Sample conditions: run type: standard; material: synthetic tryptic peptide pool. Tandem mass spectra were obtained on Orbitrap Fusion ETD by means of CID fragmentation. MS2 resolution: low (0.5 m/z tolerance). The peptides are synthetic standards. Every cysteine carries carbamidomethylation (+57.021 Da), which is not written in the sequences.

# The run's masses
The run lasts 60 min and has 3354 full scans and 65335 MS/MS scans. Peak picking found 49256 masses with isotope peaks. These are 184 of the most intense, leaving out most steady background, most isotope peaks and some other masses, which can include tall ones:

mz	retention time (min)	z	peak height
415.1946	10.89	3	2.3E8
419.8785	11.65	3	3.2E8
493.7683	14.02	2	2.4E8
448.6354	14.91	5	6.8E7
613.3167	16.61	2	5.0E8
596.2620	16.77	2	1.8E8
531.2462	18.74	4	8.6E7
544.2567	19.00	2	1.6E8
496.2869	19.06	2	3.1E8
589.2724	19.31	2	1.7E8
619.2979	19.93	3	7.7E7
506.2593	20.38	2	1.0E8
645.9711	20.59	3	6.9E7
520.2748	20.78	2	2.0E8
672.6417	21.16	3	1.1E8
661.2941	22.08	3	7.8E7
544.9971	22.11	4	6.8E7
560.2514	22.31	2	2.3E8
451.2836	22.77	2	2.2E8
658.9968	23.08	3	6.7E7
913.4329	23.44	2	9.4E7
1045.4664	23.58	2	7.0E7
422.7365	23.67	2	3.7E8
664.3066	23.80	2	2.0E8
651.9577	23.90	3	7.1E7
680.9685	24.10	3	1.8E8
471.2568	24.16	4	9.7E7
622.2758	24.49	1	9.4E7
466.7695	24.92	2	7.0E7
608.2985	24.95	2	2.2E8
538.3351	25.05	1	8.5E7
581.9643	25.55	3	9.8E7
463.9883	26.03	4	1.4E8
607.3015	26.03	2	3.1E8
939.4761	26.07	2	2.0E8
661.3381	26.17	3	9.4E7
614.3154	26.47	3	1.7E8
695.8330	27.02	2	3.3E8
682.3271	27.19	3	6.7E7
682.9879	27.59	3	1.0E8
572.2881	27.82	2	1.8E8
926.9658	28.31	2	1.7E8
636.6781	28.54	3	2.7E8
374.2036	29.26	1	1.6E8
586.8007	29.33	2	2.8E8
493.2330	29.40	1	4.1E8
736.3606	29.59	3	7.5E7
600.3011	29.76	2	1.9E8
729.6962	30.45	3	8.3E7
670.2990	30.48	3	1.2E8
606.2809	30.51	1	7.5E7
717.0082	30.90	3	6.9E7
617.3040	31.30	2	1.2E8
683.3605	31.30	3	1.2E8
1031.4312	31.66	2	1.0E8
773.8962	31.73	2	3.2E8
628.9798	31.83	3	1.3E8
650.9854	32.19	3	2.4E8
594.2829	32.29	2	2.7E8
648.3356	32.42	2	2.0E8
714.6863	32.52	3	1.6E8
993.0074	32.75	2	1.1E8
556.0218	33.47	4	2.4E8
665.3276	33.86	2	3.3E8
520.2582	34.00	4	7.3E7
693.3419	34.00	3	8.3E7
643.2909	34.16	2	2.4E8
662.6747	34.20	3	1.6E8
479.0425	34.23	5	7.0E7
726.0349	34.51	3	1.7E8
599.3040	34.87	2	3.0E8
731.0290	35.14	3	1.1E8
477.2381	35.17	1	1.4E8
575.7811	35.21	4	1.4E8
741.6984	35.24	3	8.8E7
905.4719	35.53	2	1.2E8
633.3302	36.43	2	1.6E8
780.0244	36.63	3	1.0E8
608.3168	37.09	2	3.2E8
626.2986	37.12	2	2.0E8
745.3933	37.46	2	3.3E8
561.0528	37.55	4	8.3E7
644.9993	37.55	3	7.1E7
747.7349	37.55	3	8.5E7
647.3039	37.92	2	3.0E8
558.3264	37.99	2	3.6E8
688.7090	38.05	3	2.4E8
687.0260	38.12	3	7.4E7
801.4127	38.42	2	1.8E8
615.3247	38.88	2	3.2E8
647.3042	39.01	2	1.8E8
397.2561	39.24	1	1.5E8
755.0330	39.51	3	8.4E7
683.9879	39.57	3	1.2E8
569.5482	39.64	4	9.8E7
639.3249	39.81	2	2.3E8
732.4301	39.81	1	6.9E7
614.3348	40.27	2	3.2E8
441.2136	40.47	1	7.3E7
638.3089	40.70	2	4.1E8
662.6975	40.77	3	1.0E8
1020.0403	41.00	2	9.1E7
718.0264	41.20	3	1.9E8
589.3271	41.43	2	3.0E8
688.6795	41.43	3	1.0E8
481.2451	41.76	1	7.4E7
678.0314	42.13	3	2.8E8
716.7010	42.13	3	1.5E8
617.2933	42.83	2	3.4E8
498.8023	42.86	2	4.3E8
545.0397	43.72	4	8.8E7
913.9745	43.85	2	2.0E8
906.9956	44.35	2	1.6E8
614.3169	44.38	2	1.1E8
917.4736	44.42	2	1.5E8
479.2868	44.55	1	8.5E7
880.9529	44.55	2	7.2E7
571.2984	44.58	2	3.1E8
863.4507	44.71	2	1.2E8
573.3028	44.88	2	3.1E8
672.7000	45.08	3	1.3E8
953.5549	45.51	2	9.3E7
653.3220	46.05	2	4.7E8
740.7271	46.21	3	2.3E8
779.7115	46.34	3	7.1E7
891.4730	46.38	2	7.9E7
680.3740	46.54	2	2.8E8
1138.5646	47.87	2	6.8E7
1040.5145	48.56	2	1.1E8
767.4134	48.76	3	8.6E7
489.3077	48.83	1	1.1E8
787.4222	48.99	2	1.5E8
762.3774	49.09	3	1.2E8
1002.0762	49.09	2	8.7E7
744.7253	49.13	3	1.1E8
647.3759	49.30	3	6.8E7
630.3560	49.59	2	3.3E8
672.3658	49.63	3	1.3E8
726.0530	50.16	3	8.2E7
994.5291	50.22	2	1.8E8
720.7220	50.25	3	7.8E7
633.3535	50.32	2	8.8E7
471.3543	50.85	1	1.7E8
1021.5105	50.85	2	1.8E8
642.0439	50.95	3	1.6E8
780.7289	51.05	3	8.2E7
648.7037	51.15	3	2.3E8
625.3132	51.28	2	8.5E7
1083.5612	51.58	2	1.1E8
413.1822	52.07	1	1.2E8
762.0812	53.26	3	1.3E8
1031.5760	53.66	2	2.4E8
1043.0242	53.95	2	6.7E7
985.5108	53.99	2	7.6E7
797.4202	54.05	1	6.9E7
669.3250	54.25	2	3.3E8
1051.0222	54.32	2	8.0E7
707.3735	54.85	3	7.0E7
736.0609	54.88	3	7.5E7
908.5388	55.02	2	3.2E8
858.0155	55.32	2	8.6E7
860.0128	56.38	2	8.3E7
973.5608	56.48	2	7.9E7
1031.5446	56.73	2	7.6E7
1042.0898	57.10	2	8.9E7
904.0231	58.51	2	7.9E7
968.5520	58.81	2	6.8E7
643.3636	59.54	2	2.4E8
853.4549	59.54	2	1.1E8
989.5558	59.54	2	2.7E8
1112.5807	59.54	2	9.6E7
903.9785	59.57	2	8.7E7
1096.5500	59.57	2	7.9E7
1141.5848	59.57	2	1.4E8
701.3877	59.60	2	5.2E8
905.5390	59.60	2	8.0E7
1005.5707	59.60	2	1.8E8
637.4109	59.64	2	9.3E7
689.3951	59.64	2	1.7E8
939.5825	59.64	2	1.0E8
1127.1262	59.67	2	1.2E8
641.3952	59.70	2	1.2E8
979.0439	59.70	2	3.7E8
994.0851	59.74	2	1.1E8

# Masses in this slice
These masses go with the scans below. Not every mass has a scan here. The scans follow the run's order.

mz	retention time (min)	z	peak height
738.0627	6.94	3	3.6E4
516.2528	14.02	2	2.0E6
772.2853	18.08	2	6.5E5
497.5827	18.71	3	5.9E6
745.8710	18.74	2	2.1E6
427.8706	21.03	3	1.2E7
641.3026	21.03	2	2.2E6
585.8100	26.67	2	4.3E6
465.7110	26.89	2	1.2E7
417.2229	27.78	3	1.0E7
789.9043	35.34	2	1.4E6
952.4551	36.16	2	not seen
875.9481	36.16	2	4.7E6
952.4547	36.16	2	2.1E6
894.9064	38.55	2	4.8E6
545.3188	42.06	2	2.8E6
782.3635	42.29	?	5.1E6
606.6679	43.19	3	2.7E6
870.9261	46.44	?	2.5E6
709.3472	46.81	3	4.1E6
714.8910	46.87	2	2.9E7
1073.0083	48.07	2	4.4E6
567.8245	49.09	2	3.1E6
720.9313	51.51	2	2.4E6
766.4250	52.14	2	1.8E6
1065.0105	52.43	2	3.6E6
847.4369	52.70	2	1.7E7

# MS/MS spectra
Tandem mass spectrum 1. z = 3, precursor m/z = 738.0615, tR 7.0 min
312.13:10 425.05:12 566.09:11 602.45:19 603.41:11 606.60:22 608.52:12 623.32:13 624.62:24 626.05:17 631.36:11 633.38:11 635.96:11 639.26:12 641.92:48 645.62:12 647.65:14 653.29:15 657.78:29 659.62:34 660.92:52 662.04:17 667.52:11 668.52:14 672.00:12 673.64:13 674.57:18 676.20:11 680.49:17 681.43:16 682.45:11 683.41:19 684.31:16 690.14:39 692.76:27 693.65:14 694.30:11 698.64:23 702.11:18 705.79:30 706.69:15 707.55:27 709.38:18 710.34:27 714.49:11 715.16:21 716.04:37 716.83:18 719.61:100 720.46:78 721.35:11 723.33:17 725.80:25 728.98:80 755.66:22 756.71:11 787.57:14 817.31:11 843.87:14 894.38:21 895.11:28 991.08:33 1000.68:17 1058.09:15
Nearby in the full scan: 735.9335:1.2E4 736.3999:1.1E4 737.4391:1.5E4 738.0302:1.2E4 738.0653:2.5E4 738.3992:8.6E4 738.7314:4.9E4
What it could be:
1. PDVITLLEQEKEPWIVM[Oxidation]R - secure
Explained peaks:
- 312.13: b3
- 602.45: y9^2
- 639.26: b6
- 698.64: b12^2
- 705.79: y17^3
- 787.57: y12^2
- 817.31: y6
- 843.87: y13^2
- 894.38: y14^2
- 1000.68: y16^2
- 1058.09: y17^2

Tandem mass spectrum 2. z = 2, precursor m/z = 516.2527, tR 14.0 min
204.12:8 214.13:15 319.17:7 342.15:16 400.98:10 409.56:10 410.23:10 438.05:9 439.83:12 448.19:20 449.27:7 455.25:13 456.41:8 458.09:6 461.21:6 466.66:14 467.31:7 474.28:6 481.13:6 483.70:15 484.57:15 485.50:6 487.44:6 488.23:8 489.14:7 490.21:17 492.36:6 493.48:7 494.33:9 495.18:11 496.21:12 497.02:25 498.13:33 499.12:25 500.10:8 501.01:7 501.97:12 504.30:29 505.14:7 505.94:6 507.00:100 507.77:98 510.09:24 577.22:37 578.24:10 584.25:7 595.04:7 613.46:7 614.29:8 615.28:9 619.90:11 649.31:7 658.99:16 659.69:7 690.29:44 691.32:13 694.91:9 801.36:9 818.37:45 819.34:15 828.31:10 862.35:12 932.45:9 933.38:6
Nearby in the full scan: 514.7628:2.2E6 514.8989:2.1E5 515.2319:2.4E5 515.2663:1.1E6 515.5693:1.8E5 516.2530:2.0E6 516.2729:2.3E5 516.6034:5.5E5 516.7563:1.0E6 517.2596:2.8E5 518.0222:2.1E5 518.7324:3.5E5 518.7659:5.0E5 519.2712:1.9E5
What it could be:
1. VNQLEEDGK - secure
Explained peaks:
- 204.12: y2
- 214.13: b2
- 319.17: y3
- 342.15: b3
- 448.19: y4
- 449.27: y4 iso1
- 455.25: b4
- 466.66: y8^2
- 507.00: precursor-H2O^2
- 577.22: y5
- 578.24: y5 iso1
- 584.25: b5
- 690.29: y6
- 691.32: y6 iso1
- 801.36: y7-NH3
- 818.37: y7
- 819.34: y7 iso1
- 828.31: b7
- 932.45: y8
- 933.38: y8 iso1

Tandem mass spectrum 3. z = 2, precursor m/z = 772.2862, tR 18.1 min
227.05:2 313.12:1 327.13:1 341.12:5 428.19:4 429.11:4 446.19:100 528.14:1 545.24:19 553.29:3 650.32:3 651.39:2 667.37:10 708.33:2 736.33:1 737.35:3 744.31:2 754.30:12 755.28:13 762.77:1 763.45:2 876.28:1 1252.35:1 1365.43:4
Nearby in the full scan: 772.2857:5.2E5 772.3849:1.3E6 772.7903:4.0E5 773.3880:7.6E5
What it could be:
1. EGSSSQNADSCEIC - uncertain
Explained peaks:
- 650.32: y5-H2O
- 744.31: b8-NH3
- 763.45: precursor-H2O^2
- 876.28: b9
- 1365.43: b13

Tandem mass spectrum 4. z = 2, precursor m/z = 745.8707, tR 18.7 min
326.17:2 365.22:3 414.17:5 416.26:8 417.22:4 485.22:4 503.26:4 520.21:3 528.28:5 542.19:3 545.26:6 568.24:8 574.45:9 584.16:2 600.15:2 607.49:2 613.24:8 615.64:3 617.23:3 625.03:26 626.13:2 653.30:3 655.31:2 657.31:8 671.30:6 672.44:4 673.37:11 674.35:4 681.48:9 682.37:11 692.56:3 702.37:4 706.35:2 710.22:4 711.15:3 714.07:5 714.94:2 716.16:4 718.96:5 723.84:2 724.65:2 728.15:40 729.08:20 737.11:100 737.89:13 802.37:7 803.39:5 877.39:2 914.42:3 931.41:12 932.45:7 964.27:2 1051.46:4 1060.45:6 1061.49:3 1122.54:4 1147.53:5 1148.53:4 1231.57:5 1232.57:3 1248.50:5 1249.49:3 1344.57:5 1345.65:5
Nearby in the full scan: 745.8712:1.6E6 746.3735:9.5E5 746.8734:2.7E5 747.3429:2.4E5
What it could be:
1. ELTSEEEQERLK - secure
Explained peaks:
- 326.17: b3-H2O
- 416.26: y3
- 528.28: y4-NH3
- 542.19: b5-H2O
- 545.26: y4
- 574.45: y9^2
- 625.03: y10^2
- 655.31: y5-H2O
- 671.30: b6-H2O
- 673.37: y5
- 674.35: y5 iso1
- 681.48: y11^2
- 737.11: precursor-H2O^2
- 802.37: y6
- 914.42: y7-NH3
- 931.41: y7
- 932.45: y7 iso1
- 1060.45: y8
- 1061.49: y8 iso1
- 1147.53: y9
- 1148.53: y9 iso1
- 1248.50: y10
- 1249.49: y10 iso1

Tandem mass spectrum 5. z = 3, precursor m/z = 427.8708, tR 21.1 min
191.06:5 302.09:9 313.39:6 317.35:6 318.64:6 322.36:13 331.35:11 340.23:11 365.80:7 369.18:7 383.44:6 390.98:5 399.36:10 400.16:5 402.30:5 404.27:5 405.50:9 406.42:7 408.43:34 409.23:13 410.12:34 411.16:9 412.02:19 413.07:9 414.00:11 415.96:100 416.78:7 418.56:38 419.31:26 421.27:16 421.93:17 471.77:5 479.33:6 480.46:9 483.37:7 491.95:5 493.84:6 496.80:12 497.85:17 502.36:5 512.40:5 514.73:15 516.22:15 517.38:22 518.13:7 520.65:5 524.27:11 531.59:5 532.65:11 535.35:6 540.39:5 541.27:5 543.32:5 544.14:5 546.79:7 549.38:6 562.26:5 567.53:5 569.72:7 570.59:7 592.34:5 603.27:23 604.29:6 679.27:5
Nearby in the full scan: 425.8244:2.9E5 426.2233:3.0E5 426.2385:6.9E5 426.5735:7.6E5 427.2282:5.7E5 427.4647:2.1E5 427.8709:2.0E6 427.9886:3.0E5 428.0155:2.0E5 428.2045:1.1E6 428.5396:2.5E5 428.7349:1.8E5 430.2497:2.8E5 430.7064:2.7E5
What it could be:
1. SFRNSSSFNVH - probable
Explained peaks:
- 302.09: y5^2
- 331.35: b6-H2O^2
- 340.23: b6^2
- 369.18: y3
- 421.93: precursor-H2O^3
- 514.73: b9^2
- 516.22: y4
- 524.27: y9^2
- 592.34: b5
- 603.27: y5
- 604.29: y5 iso1
- 679.27: b6

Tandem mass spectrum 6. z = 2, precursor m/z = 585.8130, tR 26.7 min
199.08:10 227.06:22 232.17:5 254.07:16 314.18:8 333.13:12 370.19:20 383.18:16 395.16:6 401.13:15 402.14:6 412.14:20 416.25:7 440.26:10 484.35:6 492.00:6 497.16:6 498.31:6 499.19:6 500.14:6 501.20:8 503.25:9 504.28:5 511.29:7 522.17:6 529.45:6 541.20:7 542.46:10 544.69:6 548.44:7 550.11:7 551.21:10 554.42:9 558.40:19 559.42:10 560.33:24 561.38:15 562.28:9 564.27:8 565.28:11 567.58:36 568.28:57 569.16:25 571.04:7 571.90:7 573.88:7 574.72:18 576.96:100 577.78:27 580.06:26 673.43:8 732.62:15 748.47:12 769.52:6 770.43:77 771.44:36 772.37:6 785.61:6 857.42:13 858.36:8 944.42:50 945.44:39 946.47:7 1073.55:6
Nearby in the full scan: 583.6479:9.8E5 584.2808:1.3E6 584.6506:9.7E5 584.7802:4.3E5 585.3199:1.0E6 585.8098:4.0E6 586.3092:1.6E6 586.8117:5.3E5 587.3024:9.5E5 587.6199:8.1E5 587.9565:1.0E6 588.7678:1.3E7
What it could be:
1. PESSPIGSAIGR - probable
Explained peaks:
- 199.08: a2
- 227.06: b2
- 232.17: y2
- 314.18: b3
- 383.18: b4-H2O
- 401.13: b4
- 416.25: y4
- 503.25: y5
- 560.33: y6
- 576.96: precursor-H2O^2
- 673.43: y7
- 770.43: y8
- 771.44: y8 iso1
- 857.42: y9
- 858.36: y9 iso1
- 944.42: y10
- 1073.55: y11

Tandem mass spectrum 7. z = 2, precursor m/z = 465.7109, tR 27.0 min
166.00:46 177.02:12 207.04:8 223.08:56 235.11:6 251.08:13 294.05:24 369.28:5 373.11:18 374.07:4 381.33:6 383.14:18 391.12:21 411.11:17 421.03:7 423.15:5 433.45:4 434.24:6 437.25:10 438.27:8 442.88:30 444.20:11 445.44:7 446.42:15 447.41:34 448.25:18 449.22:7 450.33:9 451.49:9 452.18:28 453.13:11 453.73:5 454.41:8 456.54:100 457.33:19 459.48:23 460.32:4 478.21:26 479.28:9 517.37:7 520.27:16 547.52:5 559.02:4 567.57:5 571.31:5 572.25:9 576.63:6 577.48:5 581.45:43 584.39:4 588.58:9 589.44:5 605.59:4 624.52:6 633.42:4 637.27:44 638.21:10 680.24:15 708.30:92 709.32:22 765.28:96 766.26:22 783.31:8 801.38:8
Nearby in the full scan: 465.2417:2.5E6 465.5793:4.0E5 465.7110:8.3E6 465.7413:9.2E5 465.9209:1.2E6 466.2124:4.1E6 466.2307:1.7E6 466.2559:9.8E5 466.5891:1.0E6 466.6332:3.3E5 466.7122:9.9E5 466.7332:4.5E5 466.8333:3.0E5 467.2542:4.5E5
What it could be:
1. LHCPEAGF - secure
Explained peaks:
- 166.00: y1
- 223.08: y2 or a2
- 251.08: b2
- 294.05: y3
- 383.14: a3
- 411.11: b3
- 423.15: y4
- 456.54: precursor-H2O^2
- 520.27: y5
- 637.27: b5
- 638.21: b5 iso1
- 680.24: y6
- 708.30: b6
- 709.32: b6 iso1
- 765.28: b7
- 766.26: b7 iso1

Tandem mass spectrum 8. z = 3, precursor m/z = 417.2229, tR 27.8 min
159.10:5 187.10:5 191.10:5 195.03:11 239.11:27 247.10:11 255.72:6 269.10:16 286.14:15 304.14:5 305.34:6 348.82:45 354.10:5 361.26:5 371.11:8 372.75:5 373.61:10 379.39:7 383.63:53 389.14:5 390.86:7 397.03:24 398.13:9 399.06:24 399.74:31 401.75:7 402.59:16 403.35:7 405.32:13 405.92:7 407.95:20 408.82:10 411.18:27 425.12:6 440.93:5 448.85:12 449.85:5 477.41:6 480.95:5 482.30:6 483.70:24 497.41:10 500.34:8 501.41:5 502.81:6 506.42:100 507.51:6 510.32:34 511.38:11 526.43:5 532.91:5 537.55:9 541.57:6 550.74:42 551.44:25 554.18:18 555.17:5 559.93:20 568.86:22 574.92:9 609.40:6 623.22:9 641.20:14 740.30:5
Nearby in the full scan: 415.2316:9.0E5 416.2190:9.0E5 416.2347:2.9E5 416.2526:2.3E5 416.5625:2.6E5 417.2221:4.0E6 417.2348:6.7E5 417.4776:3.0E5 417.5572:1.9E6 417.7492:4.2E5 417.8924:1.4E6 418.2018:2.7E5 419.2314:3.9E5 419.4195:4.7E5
What it could be:
1. THDAESVLKHL - secure
Explained peaks:
- 239.11: b2
- 269.10: y2
- 305.34: y5^2
- 348.82: y6^2
- 354.10: b3
- 383.63: y10^3
- 411.18: precursor-H2O^3
- 425.12: b4
- 448.85: y8^2
- 497.41: y9-H2O^2
- 506.42: y9^2
- 510.32: y4
- 511.38: y4 iso1
- 550.74: b10-H2O^2
- 554.18: b5
- 555.17: b5 iso1
- 559.93: b10^2
- 574.92: y10^2
- 609.40: y5
- 623.22: b6-H2O
- 641.20: b6
- 740.30: b7

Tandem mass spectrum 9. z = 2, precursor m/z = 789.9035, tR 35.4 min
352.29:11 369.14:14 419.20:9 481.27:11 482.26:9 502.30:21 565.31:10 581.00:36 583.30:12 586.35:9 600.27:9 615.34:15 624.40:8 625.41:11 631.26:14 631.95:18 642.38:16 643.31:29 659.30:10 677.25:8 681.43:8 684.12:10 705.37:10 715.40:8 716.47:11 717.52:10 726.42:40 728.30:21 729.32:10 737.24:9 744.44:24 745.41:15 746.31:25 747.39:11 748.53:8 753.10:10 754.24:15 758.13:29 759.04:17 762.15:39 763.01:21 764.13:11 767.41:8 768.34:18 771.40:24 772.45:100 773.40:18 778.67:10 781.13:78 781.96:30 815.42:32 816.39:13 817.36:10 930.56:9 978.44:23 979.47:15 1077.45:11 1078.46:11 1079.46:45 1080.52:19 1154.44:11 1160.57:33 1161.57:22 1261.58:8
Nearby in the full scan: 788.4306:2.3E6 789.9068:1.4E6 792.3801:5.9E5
What it could be:
1. EQEITYAELNLQK - secure
Explained peaks:
- 369.14: b3-H2O
- 502.30: y4
- 583.30: b5-H2O
- 615.34: y5
- 744.44: y6
- 745.41: y6 iso1
- 746.31: b6-H2O
- 747.39: b6-H2O iso1
- 781.13: precursor-H2O^2
- 815.42: y7
- 816.39: y7 iso1
- 978.44: y8
- 979.47: y8 iso1
- 1077.45: b9
- 1079.46: y9
- 1080.52: y9 iso1

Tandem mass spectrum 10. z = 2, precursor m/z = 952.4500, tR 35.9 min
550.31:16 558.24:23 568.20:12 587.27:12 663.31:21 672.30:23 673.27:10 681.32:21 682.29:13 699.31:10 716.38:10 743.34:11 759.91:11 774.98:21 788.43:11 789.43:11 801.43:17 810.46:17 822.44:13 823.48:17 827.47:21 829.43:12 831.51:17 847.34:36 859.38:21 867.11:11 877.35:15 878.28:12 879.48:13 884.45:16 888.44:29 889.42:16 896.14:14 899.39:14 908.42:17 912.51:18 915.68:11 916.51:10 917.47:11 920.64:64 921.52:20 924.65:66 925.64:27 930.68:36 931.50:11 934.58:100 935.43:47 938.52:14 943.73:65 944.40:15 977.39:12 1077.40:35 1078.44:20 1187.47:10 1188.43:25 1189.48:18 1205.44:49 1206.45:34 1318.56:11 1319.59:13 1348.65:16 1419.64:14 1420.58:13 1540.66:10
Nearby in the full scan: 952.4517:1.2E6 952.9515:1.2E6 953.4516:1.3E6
What it could be:
1. ELIETIQEM[Oxidation]ENSTTLH - secure
Explained peaks:
- 558.24: y5
- 568.20: b5-H2O
- 672.30: y6
- 673.27: y6 iso1
- 681.32: b6-H2O
- 699.31: b6
- 774.98: y13^2
- 801.43: y7
- 810.46: b7-NH3
- 827.47: b7
- 831.51: y14^2
- 938.52: b8-H2O
- 943.73: precursor-H2O^2
- 1077.40: y9
- 1078.44: y9 iso1
- 1187.47: y10-H2O
- 1188.43: y10-NH3
- 1189.48: y10-NH3 iso1
- 1205.44: y10
- 1206.45: y10 iso1
- 1318.56: y11
- 1419.64: y12
- 1420.58: y12 iso1

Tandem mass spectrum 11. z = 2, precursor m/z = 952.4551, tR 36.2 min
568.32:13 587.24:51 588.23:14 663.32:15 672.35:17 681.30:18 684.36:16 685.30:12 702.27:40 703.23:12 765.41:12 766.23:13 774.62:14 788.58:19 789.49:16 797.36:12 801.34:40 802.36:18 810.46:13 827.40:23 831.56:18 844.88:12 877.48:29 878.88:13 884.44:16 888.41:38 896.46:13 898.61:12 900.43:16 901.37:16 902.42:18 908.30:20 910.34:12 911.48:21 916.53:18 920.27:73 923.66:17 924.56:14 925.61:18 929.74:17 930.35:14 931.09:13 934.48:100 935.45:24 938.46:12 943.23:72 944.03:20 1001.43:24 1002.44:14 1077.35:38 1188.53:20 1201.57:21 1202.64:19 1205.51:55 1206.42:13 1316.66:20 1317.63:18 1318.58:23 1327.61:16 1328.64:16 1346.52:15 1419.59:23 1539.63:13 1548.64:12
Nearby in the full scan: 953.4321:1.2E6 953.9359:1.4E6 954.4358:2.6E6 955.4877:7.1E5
Same precursor as scan 10 and at about the same time. Recurring here: scan 10's b7, y6, y7, y9, y10, y11, y12 and y14^2.
What it could be:
1. ELIETIQEM[Oxidation]ENSTTLH - secure
Explained peaks:
- 568.32: b5-H2O
- 672.35: y6
- 681.30: b6-H2O
- 801.34: y7
- 802.36: y7 iso1
- 810.46: b7-NH3
- 827.40: b7
- 831.56: y14^2
- 888.41: y15^2
- 930.35: y8-H2O
- 938.46: b8-H2O
- 943.23: precursor-H2O^2
- 1077.35: y9
- 1205.51: y10
- 1206.42: y10 iso1
- 1318.58: y11
- 1328.64: b11-H2O
- 1346.52: b11
- 1419.59: y12
- 1548.64: y13

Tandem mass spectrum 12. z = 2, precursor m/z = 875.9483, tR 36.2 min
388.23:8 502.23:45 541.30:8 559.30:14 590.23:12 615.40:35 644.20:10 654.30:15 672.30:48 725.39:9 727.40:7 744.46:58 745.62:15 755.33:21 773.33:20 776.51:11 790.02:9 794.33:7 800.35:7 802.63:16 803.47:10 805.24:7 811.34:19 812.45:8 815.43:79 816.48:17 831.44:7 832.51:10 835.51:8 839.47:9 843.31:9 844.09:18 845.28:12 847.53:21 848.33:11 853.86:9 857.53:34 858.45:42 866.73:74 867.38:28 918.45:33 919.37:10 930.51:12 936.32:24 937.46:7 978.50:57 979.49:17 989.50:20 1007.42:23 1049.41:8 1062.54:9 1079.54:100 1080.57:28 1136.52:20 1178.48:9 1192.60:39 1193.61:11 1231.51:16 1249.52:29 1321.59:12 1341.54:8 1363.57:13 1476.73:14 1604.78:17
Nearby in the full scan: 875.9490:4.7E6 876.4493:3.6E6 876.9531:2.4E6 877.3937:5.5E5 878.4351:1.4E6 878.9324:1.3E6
Compared with scan 9, this peptide measures about 172.09 Da heavier. Shared peaks include that scan's y4, y5, y6, y7, y8 and y9. Moved by the same mass: scan 9's b9 to 1249.52 (b11 here).
What it could be:
1. ATEQEITYAELNLQK - secure
Explained peaks:
- 388.23: y3
- 502.23: y4
- 541.30: b5-H2O
- 559.30: b5
- 615.40: y5
- 644.20: a6
- 654.30: b6-H2O
- 672.30: b6
- 725.39: y12^2
- 727.40: y6-NH3
- 744.46: y6
- 745.62: y6 iso1
- 755.33: b7-H2O
- 773.33: b7
- 790.02: y13^2
- 815.43: y7
- 816.48: y7 iso1
- 831.44: y14-H2O^2
- 866.73: precursor-H2O^2
- 918.45: b8-H2O
- 936.32: b8
- 937.46: b8 iso1
- 978.50: y8
- 979.49: y8 iso1
- 989.50: b9-H2O
- 1007.42: b9
- 1062.54: y9-NH3
- 1079.54: y9
- 1080.57: y9 iso1
- 1136.52: b10
- 1192.60: y10
- 1193.61: y10 iso1
- 1231.51: b11-H2O
- 1249.52: b11
- 1321.59: y11
- 1363.57: b12
- 1476.73: b13
- 1604.78: b14

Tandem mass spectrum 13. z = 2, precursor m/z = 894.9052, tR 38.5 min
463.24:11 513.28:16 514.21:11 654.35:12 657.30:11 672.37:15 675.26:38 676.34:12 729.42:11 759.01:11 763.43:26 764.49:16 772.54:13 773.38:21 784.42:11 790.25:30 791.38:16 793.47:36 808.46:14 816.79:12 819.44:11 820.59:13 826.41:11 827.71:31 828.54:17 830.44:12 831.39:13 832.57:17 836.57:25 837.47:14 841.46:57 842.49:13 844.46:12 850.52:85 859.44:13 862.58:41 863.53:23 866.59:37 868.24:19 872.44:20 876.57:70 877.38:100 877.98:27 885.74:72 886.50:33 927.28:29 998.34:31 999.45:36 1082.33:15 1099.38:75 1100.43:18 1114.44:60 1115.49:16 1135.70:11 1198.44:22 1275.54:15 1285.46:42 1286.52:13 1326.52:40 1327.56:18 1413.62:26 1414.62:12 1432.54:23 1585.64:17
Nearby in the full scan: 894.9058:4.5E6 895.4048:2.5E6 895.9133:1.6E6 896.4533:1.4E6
What it could be:
1. GVSIFSVTAHDPDSGDNA - secure
Explained peaks:
- 463.24: y5
- 657.30: y7-H2O
- 672.37: b7-H2O
- 675.26: y7
- 676.34: y7 iso1
- 763.43: a8
- 773.38: b8-H2O
- 790.25: y8
- 791.38: b8
- 793.47: b16^2
- 816.79: y16^2
- 844.46: b9-H2O
- 850.52: b17^2
- 866.59: y17^2
- 885.74: precursor-H2O^2
- 927.28: y9
- 998.34: y10
- 999.45: b10
- 1082.33: y11-NH3
- 1099.38: y11
- 1100.43: y11 iso1
- 1114.44: b11
- 1115.49: b11 iso1
- 1198.44: y12
- 1285.46: y13
- 1286.52: y13 iso1
- 1326.52: b13
- 1327.56: b13 iso1
- 1413.62: b14
- 1414.62: b14 iso1
- 1432.54: y14
- 1585.64: b16

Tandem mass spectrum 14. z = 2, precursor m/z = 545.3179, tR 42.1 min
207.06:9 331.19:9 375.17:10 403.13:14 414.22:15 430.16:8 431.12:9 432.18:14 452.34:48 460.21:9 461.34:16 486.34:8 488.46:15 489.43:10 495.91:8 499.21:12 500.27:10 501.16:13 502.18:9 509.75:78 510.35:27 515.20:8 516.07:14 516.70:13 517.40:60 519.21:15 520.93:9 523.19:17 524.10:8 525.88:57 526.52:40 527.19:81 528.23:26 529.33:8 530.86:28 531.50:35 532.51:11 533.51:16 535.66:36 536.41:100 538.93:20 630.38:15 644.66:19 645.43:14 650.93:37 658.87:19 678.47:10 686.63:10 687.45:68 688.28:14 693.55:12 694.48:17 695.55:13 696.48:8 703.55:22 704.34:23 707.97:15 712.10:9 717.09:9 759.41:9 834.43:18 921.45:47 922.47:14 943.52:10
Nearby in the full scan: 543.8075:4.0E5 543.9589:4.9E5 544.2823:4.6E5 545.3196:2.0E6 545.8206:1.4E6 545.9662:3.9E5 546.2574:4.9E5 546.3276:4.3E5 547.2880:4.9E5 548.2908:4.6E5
What it could be:
1. APSFGSLVALK - secure
Explained peaks:
- 331.19: y3
- 375.17: a4
- 403.13: b4
- 430.16: y4
- 460.21: b5
- 461.34: y9^2
- 509.75: y10^2
- 536.41: precursor-H2O^2
- 630.38: y6
- 687.45: y7
- 688.28: y7 iso1
- 759.41: b8
- 834.43: y8
- 921.45: y9
- 922.47: y9 iso1
- 943.52: b10

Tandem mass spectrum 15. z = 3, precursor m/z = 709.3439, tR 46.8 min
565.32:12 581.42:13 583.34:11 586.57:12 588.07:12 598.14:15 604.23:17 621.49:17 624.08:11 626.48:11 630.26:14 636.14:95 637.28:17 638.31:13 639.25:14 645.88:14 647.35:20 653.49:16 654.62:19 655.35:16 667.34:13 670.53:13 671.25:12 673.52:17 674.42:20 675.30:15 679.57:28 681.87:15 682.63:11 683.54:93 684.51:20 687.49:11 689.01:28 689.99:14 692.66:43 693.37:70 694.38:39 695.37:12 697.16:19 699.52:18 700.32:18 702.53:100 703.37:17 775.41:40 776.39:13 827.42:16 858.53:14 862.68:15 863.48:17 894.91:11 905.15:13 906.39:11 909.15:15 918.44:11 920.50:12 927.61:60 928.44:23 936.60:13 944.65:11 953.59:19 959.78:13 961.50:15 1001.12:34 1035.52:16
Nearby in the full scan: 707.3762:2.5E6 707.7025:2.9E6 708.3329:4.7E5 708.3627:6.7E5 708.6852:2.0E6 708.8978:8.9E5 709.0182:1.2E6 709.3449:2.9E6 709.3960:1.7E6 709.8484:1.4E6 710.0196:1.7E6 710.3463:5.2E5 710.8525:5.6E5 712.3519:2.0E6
What it could be: no reliable match

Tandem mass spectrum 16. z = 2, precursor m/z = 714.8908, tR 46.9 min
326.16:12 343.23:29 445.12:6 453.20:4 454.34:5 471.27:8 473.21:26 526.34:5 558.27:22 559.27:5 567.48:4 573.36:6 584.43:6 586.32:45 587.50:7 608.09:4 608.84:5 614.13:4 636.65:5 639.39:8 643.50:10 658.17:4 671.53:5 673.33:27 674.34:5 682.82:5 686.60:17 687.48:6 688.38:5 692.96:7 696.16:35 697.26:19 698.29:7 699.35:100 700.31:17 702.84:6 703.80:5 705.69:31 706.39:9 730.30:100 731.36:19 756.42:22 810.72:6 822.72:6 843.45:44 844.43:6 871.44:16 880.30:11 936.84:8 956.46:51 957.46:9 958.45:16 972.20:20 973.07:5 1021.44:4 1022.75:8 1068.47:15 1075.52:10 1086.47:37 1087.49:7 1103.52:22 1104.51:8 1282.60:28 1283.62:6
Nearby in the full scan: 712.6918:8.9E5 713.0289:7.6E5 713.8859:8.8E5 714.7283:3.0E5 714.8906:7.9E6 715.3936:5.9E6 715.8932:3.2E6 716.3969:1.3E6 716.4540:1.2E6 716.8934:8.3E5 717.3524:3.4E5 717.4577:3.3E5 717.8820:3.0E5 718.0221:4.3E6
What it could be:
1. DPLFLLGDSQPVK - secure
Explained peaks:
- 326.16: b3
- 343.23: y3
- 445.12: a4
- 453.20: y4-H2O
- 454.34: y4-NH3
- 471.27: y4
- 473.21: b4
- 558.27: y5
- 559.27: y5 iso1
- 586.32: b5
- 587.50: b5 iso1
- 608.84: y11^2
- 673.33: y6
- 674.34: y6 iso1
- 699.35: b6
- 700.31: b6 iso1
- 705.69: precursor-H2O^2
- 730.30: y7
- 731.36: y7 iso1
- 756.42: b7
- 843.45: y8
- 844.43: y8 iso1
- 871.44: b8
- 956.46: y9
- 957.46: y9 iso1
- 958.45: b9
- 1068.47: b10-H2O
- 1086.47: b10
- 1087.49: b10 iso1
- 1103.52: y10
- 1104.51: y10 iso1
- 1282.60: b12
- 1283.62: b12 iso1

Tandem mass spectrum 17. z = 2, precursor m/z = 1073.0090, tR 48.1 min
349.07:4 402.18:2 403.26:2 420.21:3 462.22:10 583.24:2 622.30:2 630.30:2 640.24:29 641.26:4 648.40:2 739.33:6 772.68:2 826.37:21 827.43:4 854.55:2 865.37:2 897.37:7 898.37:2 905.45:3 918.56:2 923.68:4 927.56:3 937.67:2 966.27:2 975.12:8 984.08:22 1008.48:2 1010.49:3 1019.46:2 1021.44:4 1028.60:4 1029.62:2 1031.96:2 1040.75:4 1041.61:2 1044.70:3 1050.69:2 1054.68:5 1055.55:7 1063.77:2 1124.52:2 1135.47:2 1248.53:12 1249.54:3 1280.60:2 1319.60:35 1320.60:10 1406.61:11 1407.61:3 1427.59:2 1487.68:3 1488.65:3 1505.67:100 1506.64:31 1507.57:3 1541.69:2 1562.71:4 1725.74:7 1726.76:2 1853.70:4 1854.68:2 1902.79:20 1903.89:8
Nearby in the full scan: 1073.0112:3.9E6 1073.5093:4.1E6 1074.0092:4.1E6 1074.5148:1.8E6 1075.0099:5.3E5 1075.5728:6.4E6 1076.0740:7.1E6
What it could be:
1. DVM[Oxidation]LENFRNLASVGYQLC - secure
Explained peaks:
- 402.18: y3-H2O
- 420.21: y3
- 583.24: y4
- 622.30: y5-H2O
- 640.24: y5
- 641.26: y5 iso1
- 739.33: y6
- 826.37: y7
- 827.43: y7 iso1
- 865.37: b7
- 897.37: y8
- 898.37: y8 iso1
- 975.12: b17-H2O^2
- 984.08: b17^2
- 1010.49: y9
- 1021.44: b8
- 1124.52: y10
- 1135.47: b9
- 1248.53: b10
- 1249.54: b10 iso1
- 1280.60: y11
- 1319.60: b11
- 1320.60: b11 iso1
- 1406.61: b12
- 1407.61: b12 iso1
- 1487.68: b13-H2O
- 1488.65: b13-NH3
- 1505.67: b13
- 1506.64: b13 iso1
- 1541.69: y13
- 1562.71: b14
- 1725.74: b15
- 1726.76: b15 iso1
- 1853.70: b16
- 1854.68: b16 iso1

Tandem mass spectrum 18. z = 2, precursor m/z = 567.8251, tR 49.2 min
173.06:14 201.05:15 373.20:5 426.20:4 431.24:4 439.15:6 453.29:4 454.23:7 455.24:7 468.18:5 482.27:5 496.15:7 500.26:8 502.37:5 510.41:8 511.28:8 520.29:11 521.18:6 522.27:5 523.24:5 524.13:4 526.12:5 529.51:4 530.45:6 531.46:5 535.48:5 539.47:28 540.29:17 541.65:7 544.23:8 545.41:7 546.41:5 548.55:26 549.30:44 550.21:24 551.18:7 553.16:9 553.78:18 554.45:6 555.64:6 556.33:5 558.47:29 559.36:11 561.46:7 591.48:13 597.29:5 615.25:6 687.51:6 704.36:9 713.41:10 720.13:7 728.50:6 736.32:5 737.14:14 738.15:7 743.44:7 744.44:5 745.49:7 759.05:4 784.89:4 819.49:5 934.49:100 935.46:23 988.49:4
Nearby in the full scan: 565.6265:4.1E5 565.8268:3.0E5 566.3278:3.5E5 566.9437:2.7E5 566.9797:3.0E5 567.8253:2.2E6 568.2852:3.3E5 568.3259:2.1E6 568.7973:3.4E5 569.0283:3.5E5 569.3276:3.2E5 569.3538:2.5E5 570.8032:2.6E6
What it could be:
1. TVDDLAFLLK - secure
Explained peaks:
- 173.06: a2
- 201.05: b2
- 373.20: y3
- 431.24: b4
- 502.37: y4-H2O
- 520.29: y4
- 526.12: b5-H2O
- 544.23: b5
- 591.48: y5
- 597.29: b6-H2O
- 615.25: b6
- 704.36: y6
- 819.49: y7
- 934.49: y8
- 935.46: y8 iso1
- 988.49: b9

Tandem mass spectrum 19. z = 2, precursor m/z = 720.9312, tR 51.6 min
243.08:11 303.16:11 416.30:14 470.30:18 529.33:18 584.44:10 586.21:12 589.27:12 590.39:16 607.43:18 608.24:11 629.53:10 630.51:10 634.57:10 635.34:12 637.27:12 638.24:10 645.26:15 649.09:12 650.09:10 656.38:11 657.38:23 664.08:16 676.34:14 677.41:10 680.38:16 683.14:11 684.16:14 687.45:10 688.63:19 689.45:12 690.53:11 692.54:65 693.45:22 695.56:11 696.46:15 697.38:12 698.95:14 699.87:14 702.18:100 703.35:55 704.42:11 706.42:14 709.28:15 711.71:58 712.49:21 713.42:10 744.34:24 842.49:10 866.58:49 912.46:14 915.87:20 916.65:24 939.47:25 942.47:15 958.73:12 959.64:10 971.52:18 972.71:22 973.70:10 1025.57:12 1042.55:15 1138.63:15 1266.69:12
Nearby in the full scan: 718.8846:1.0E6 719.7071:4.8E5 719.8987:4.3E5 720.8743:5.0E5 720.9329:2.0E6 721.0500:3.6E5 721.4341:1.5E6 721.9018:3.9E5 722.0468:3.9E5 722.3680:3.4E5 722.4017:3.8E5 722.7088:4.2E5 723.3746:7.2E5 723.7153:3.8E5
What it could be:
1. TALIANLSQILQR - secure
Explained peaks:
- 303.16: y2
- 416.30: y3
- 470.30: b5
- 529.33: y4
- 584.44: b6
- 657.38: y5
- 680.38: b7-NH3
- 711.71: precursor-H2O^2
- 744.34: y6
- 912.46: b9
- 971.52: y8
- 1025.57: b10
- 1042.55: y9
- 1138.63: b11
- 1266.69: b12

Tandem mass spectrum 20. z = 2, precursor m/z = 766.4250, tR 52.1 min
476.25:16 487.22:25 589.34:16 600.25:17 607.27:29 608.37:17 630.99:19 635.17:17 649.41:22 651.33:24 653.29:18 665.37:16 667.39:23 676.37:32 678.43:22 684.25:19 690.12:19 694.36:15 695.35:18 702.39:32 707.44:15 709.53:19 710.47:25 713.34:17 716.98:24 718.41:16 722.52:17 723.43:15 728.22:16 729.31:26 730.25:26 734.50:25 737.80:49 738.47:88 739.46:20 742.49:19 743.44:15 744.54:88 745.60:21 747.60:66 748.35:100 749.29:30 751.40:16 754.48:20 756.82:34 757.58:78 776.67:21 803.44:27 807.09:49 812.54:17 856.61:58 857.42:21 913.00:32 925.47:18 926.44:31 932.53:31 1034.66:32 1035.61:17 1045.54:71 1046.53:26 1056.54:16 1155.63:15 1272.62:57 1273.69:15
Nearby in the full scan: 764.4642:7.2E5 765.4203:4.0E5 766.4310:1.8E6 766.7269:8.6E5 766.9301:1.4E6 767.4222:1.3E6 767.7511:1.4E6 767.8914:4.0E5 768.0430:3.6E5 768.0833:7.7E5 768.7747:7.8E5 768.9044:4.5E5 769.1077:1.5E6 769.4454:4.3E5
What it could be:
1. VCGGILETILVETK - secure
Explained peaks:
- 476.25: y4
- 487.22: b5
- 589.34: y5
- 600.25: b6
- 702.39: y6
- 716.98: y13^2
- 729.31: b7
- 757.58: precursor-H2O^2
- 803.44: y7
- 925.47: b9-H2O
- 932.53: y8
- 1045.54: y9
- 1046.53: y9 iso1
- 1056.54: b10
- 1155.63: b11
- 1272.62: y12
- 1273.69: y12 iso1

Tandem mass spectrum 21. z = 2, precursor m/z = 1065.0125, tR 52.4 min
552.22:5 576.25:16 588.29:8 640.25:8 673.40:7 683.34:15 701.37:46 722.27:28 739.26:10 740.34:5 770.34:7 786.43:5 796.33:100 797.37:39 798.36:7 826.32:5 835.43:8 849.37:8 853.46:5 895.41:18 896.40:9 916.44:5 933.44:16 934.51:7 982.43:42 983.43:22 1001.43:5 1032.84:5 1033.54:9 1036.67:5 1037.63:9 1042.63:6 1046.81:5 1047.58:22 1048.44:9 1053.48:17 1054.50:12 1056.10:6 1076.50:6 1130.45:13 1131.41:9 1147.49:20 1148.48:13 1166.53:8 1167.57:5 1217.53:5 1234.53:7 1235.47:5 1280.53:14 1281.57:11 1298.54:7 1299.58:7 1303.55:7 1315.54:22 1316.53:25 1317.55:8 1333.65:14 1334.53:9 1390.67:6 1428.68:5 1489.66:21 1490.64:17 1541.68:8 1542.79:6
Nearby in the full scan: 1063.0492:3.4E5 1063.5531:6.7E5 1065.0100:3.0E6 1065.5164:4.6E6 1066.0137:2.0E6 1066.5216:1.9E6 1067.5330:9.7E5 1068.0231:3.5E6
Relative to scan 17, the neutral mass is about 15.99 Da lighter. The peaks in common include scan 17's y5, y6, y7, y11 and y13. Shifted by that mass: scan 17's b7 to 849.37, b11 to 1303.55, b12 to 1390.67, b13 to 1489.66.
What it could be:
1. DVMLENFRNLASVGYQLC - probable
Explained peaks:
- 588.29: b5
- 640.25: y5
- 722.27: y6-NH3
- 739.26: y6
- 740.34: y6 iso1
- 826.32: y7
- 849.37: b7
- 1056.10: precursor-H2O^2
- 1280.53: y11
- 1281.57: y11 iso1
- 1303.55: b11
- 1390.67: b12
- 1489.66: b13
- 1490.64: b13 iso1
- 1541.68: y13
- 1542.79: y13 iso1

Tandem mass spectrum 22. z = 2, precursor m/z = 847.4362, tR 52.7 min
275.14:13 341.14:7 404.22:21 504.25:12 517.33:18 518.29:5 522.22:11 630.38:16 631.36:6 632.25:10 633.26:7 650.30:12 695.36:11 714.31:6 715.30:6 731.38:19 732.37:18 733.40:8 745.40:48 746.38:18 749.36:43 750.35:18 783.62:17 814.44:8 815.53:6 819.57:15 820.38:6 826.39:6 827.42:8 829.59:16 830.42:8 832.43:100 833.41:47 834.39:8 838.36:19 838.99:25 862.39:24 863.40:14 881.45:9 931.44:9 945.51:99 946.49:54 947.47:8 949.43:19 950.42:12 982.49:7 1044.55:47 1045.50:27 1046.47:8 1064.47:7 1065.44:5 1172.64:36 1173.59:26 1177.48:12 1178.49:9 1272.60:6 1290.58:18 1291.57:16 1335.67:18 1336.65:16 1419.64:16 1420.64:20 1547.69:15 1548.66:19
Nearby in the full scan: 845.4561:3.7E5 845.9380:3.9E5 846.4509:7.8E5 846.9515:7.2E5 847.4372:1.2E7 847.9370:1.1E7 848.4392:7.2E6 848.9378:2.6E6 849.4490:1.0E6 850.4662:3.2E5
What it could be:
1. QIMTRMTSDLIQEK - probable
Explained peaks:
- 404.22: y3
- 517.33: y4
- 518.29: y4 iso1
- 630.38: y5 or b5
- 745.40: y6
- 746.38: y6 iso1
- 783.62: y13^2
- 814.44: y7-H2O
- 815.53: y7-H2O iso1
- 832.43: y7
- 833.41: y7 iso1
- 838.36: precursor-H2O^2
- 862.39: b7
- 863.40: b7 iso1
- 931.44: b8-H2O
- 949.43: b8
- 950.42: b8 iso1
- 1177.48: b10
- 1178.49: b10 iso1
- 1272.60: b11-H2O
- 1290.58: b11
- 1291.57: b11 iso1
- 1547.69: b13

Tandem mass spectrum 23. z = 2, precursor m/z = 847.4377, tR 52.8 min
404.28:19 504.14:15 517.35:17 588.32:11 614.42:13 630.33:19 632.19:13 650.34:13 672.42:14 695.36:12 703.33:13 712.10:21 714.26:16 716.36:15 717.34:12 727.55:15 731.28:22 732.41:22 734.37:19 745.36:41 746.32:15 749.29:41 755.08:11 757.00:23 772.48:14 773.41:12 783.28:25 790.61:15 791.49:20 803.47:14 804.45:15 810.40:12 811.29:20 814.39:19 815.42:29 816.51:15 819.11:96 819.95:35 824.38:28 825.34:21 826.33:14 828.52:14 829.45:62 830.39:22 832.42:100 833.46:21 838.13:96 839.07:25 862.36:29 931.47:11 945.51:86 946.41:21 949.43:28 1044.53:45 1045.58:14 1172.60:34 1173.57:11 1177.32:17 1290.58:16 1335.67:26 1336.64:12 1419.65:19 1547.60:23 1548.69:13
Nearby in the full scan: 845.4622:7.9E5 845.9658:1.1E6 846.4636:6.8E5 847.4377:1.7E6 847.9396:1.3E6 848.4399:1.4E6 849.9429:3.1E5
The same precursor as scan 22 and at about the same time. Shared peaks include scan 22's b7, b8, b11, b13, y3, y4, y6 and y7.
What it could be:
1. QIMTRMTSDLIQEK - probable
Explained peaks:
- 404.28: y3
- 517.35: y4
- 630.33: b5 or y5
- 745.36: y6
- 746.32: y6 iso1
- 814.39: y7-H2O
- 832.42: y7
- 833.46: y7 iso1
- 838.13: precursor-H2O^2
- 862.36: b7
- 931.47: b8-H2O
- 949.43: b8
- 1290.58: b11
- 1547.60: b13

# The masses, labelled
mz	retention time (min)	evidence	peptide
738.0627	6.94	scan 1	PDVITLLEQEKEPWIVM[Oxidation]R
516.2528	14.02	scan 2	VNQLEEDGK
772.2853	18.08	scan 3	EGSSSQNADSCEIC (uncertain)
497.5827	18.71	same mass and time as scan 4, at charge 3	ELTSEEEQERLK
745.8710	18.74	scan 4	ELTSEEEQERLK
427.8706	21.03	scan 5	SFRNSSSFNVH
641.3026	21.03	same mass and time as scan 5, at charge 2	SFRNSSSFNVH
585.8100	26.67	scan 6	PESSPIGSAIGR
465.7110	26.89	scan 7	LHCPEAGF
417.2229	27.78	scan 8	THDAESVLKHL
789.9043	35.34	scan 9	EQEITYAELNLQK
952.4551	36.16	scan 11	ELIETIQEM[Oxidation]ENSTTLH
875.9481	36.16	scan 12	ATEQEITYAELNLQK
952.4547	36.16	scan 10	ELIETIQEM[Oxidation]ENSTTLH
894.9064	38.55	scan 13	GVSIFSVTAHDPDSGDNA
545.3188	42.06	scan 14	APSFGSLVALK
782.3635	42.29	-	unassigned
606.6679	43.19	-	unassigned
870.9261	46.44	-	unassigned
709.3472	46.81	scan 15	unassigned
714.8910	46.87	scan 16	DPLFLLGDSQPVK
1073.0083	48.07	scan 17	DVM[Oxidation]LENFRNLASVGYQLC
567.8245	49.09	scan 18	TVDDLAFLLK
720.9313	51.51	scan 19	TALIANLSQILQR
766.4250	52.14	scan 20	VCGGILETILVETK
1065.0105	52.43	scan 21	DVMLENFRNLASVGYQLC
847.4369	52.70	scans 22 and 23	QIMTRMTSDLIQEK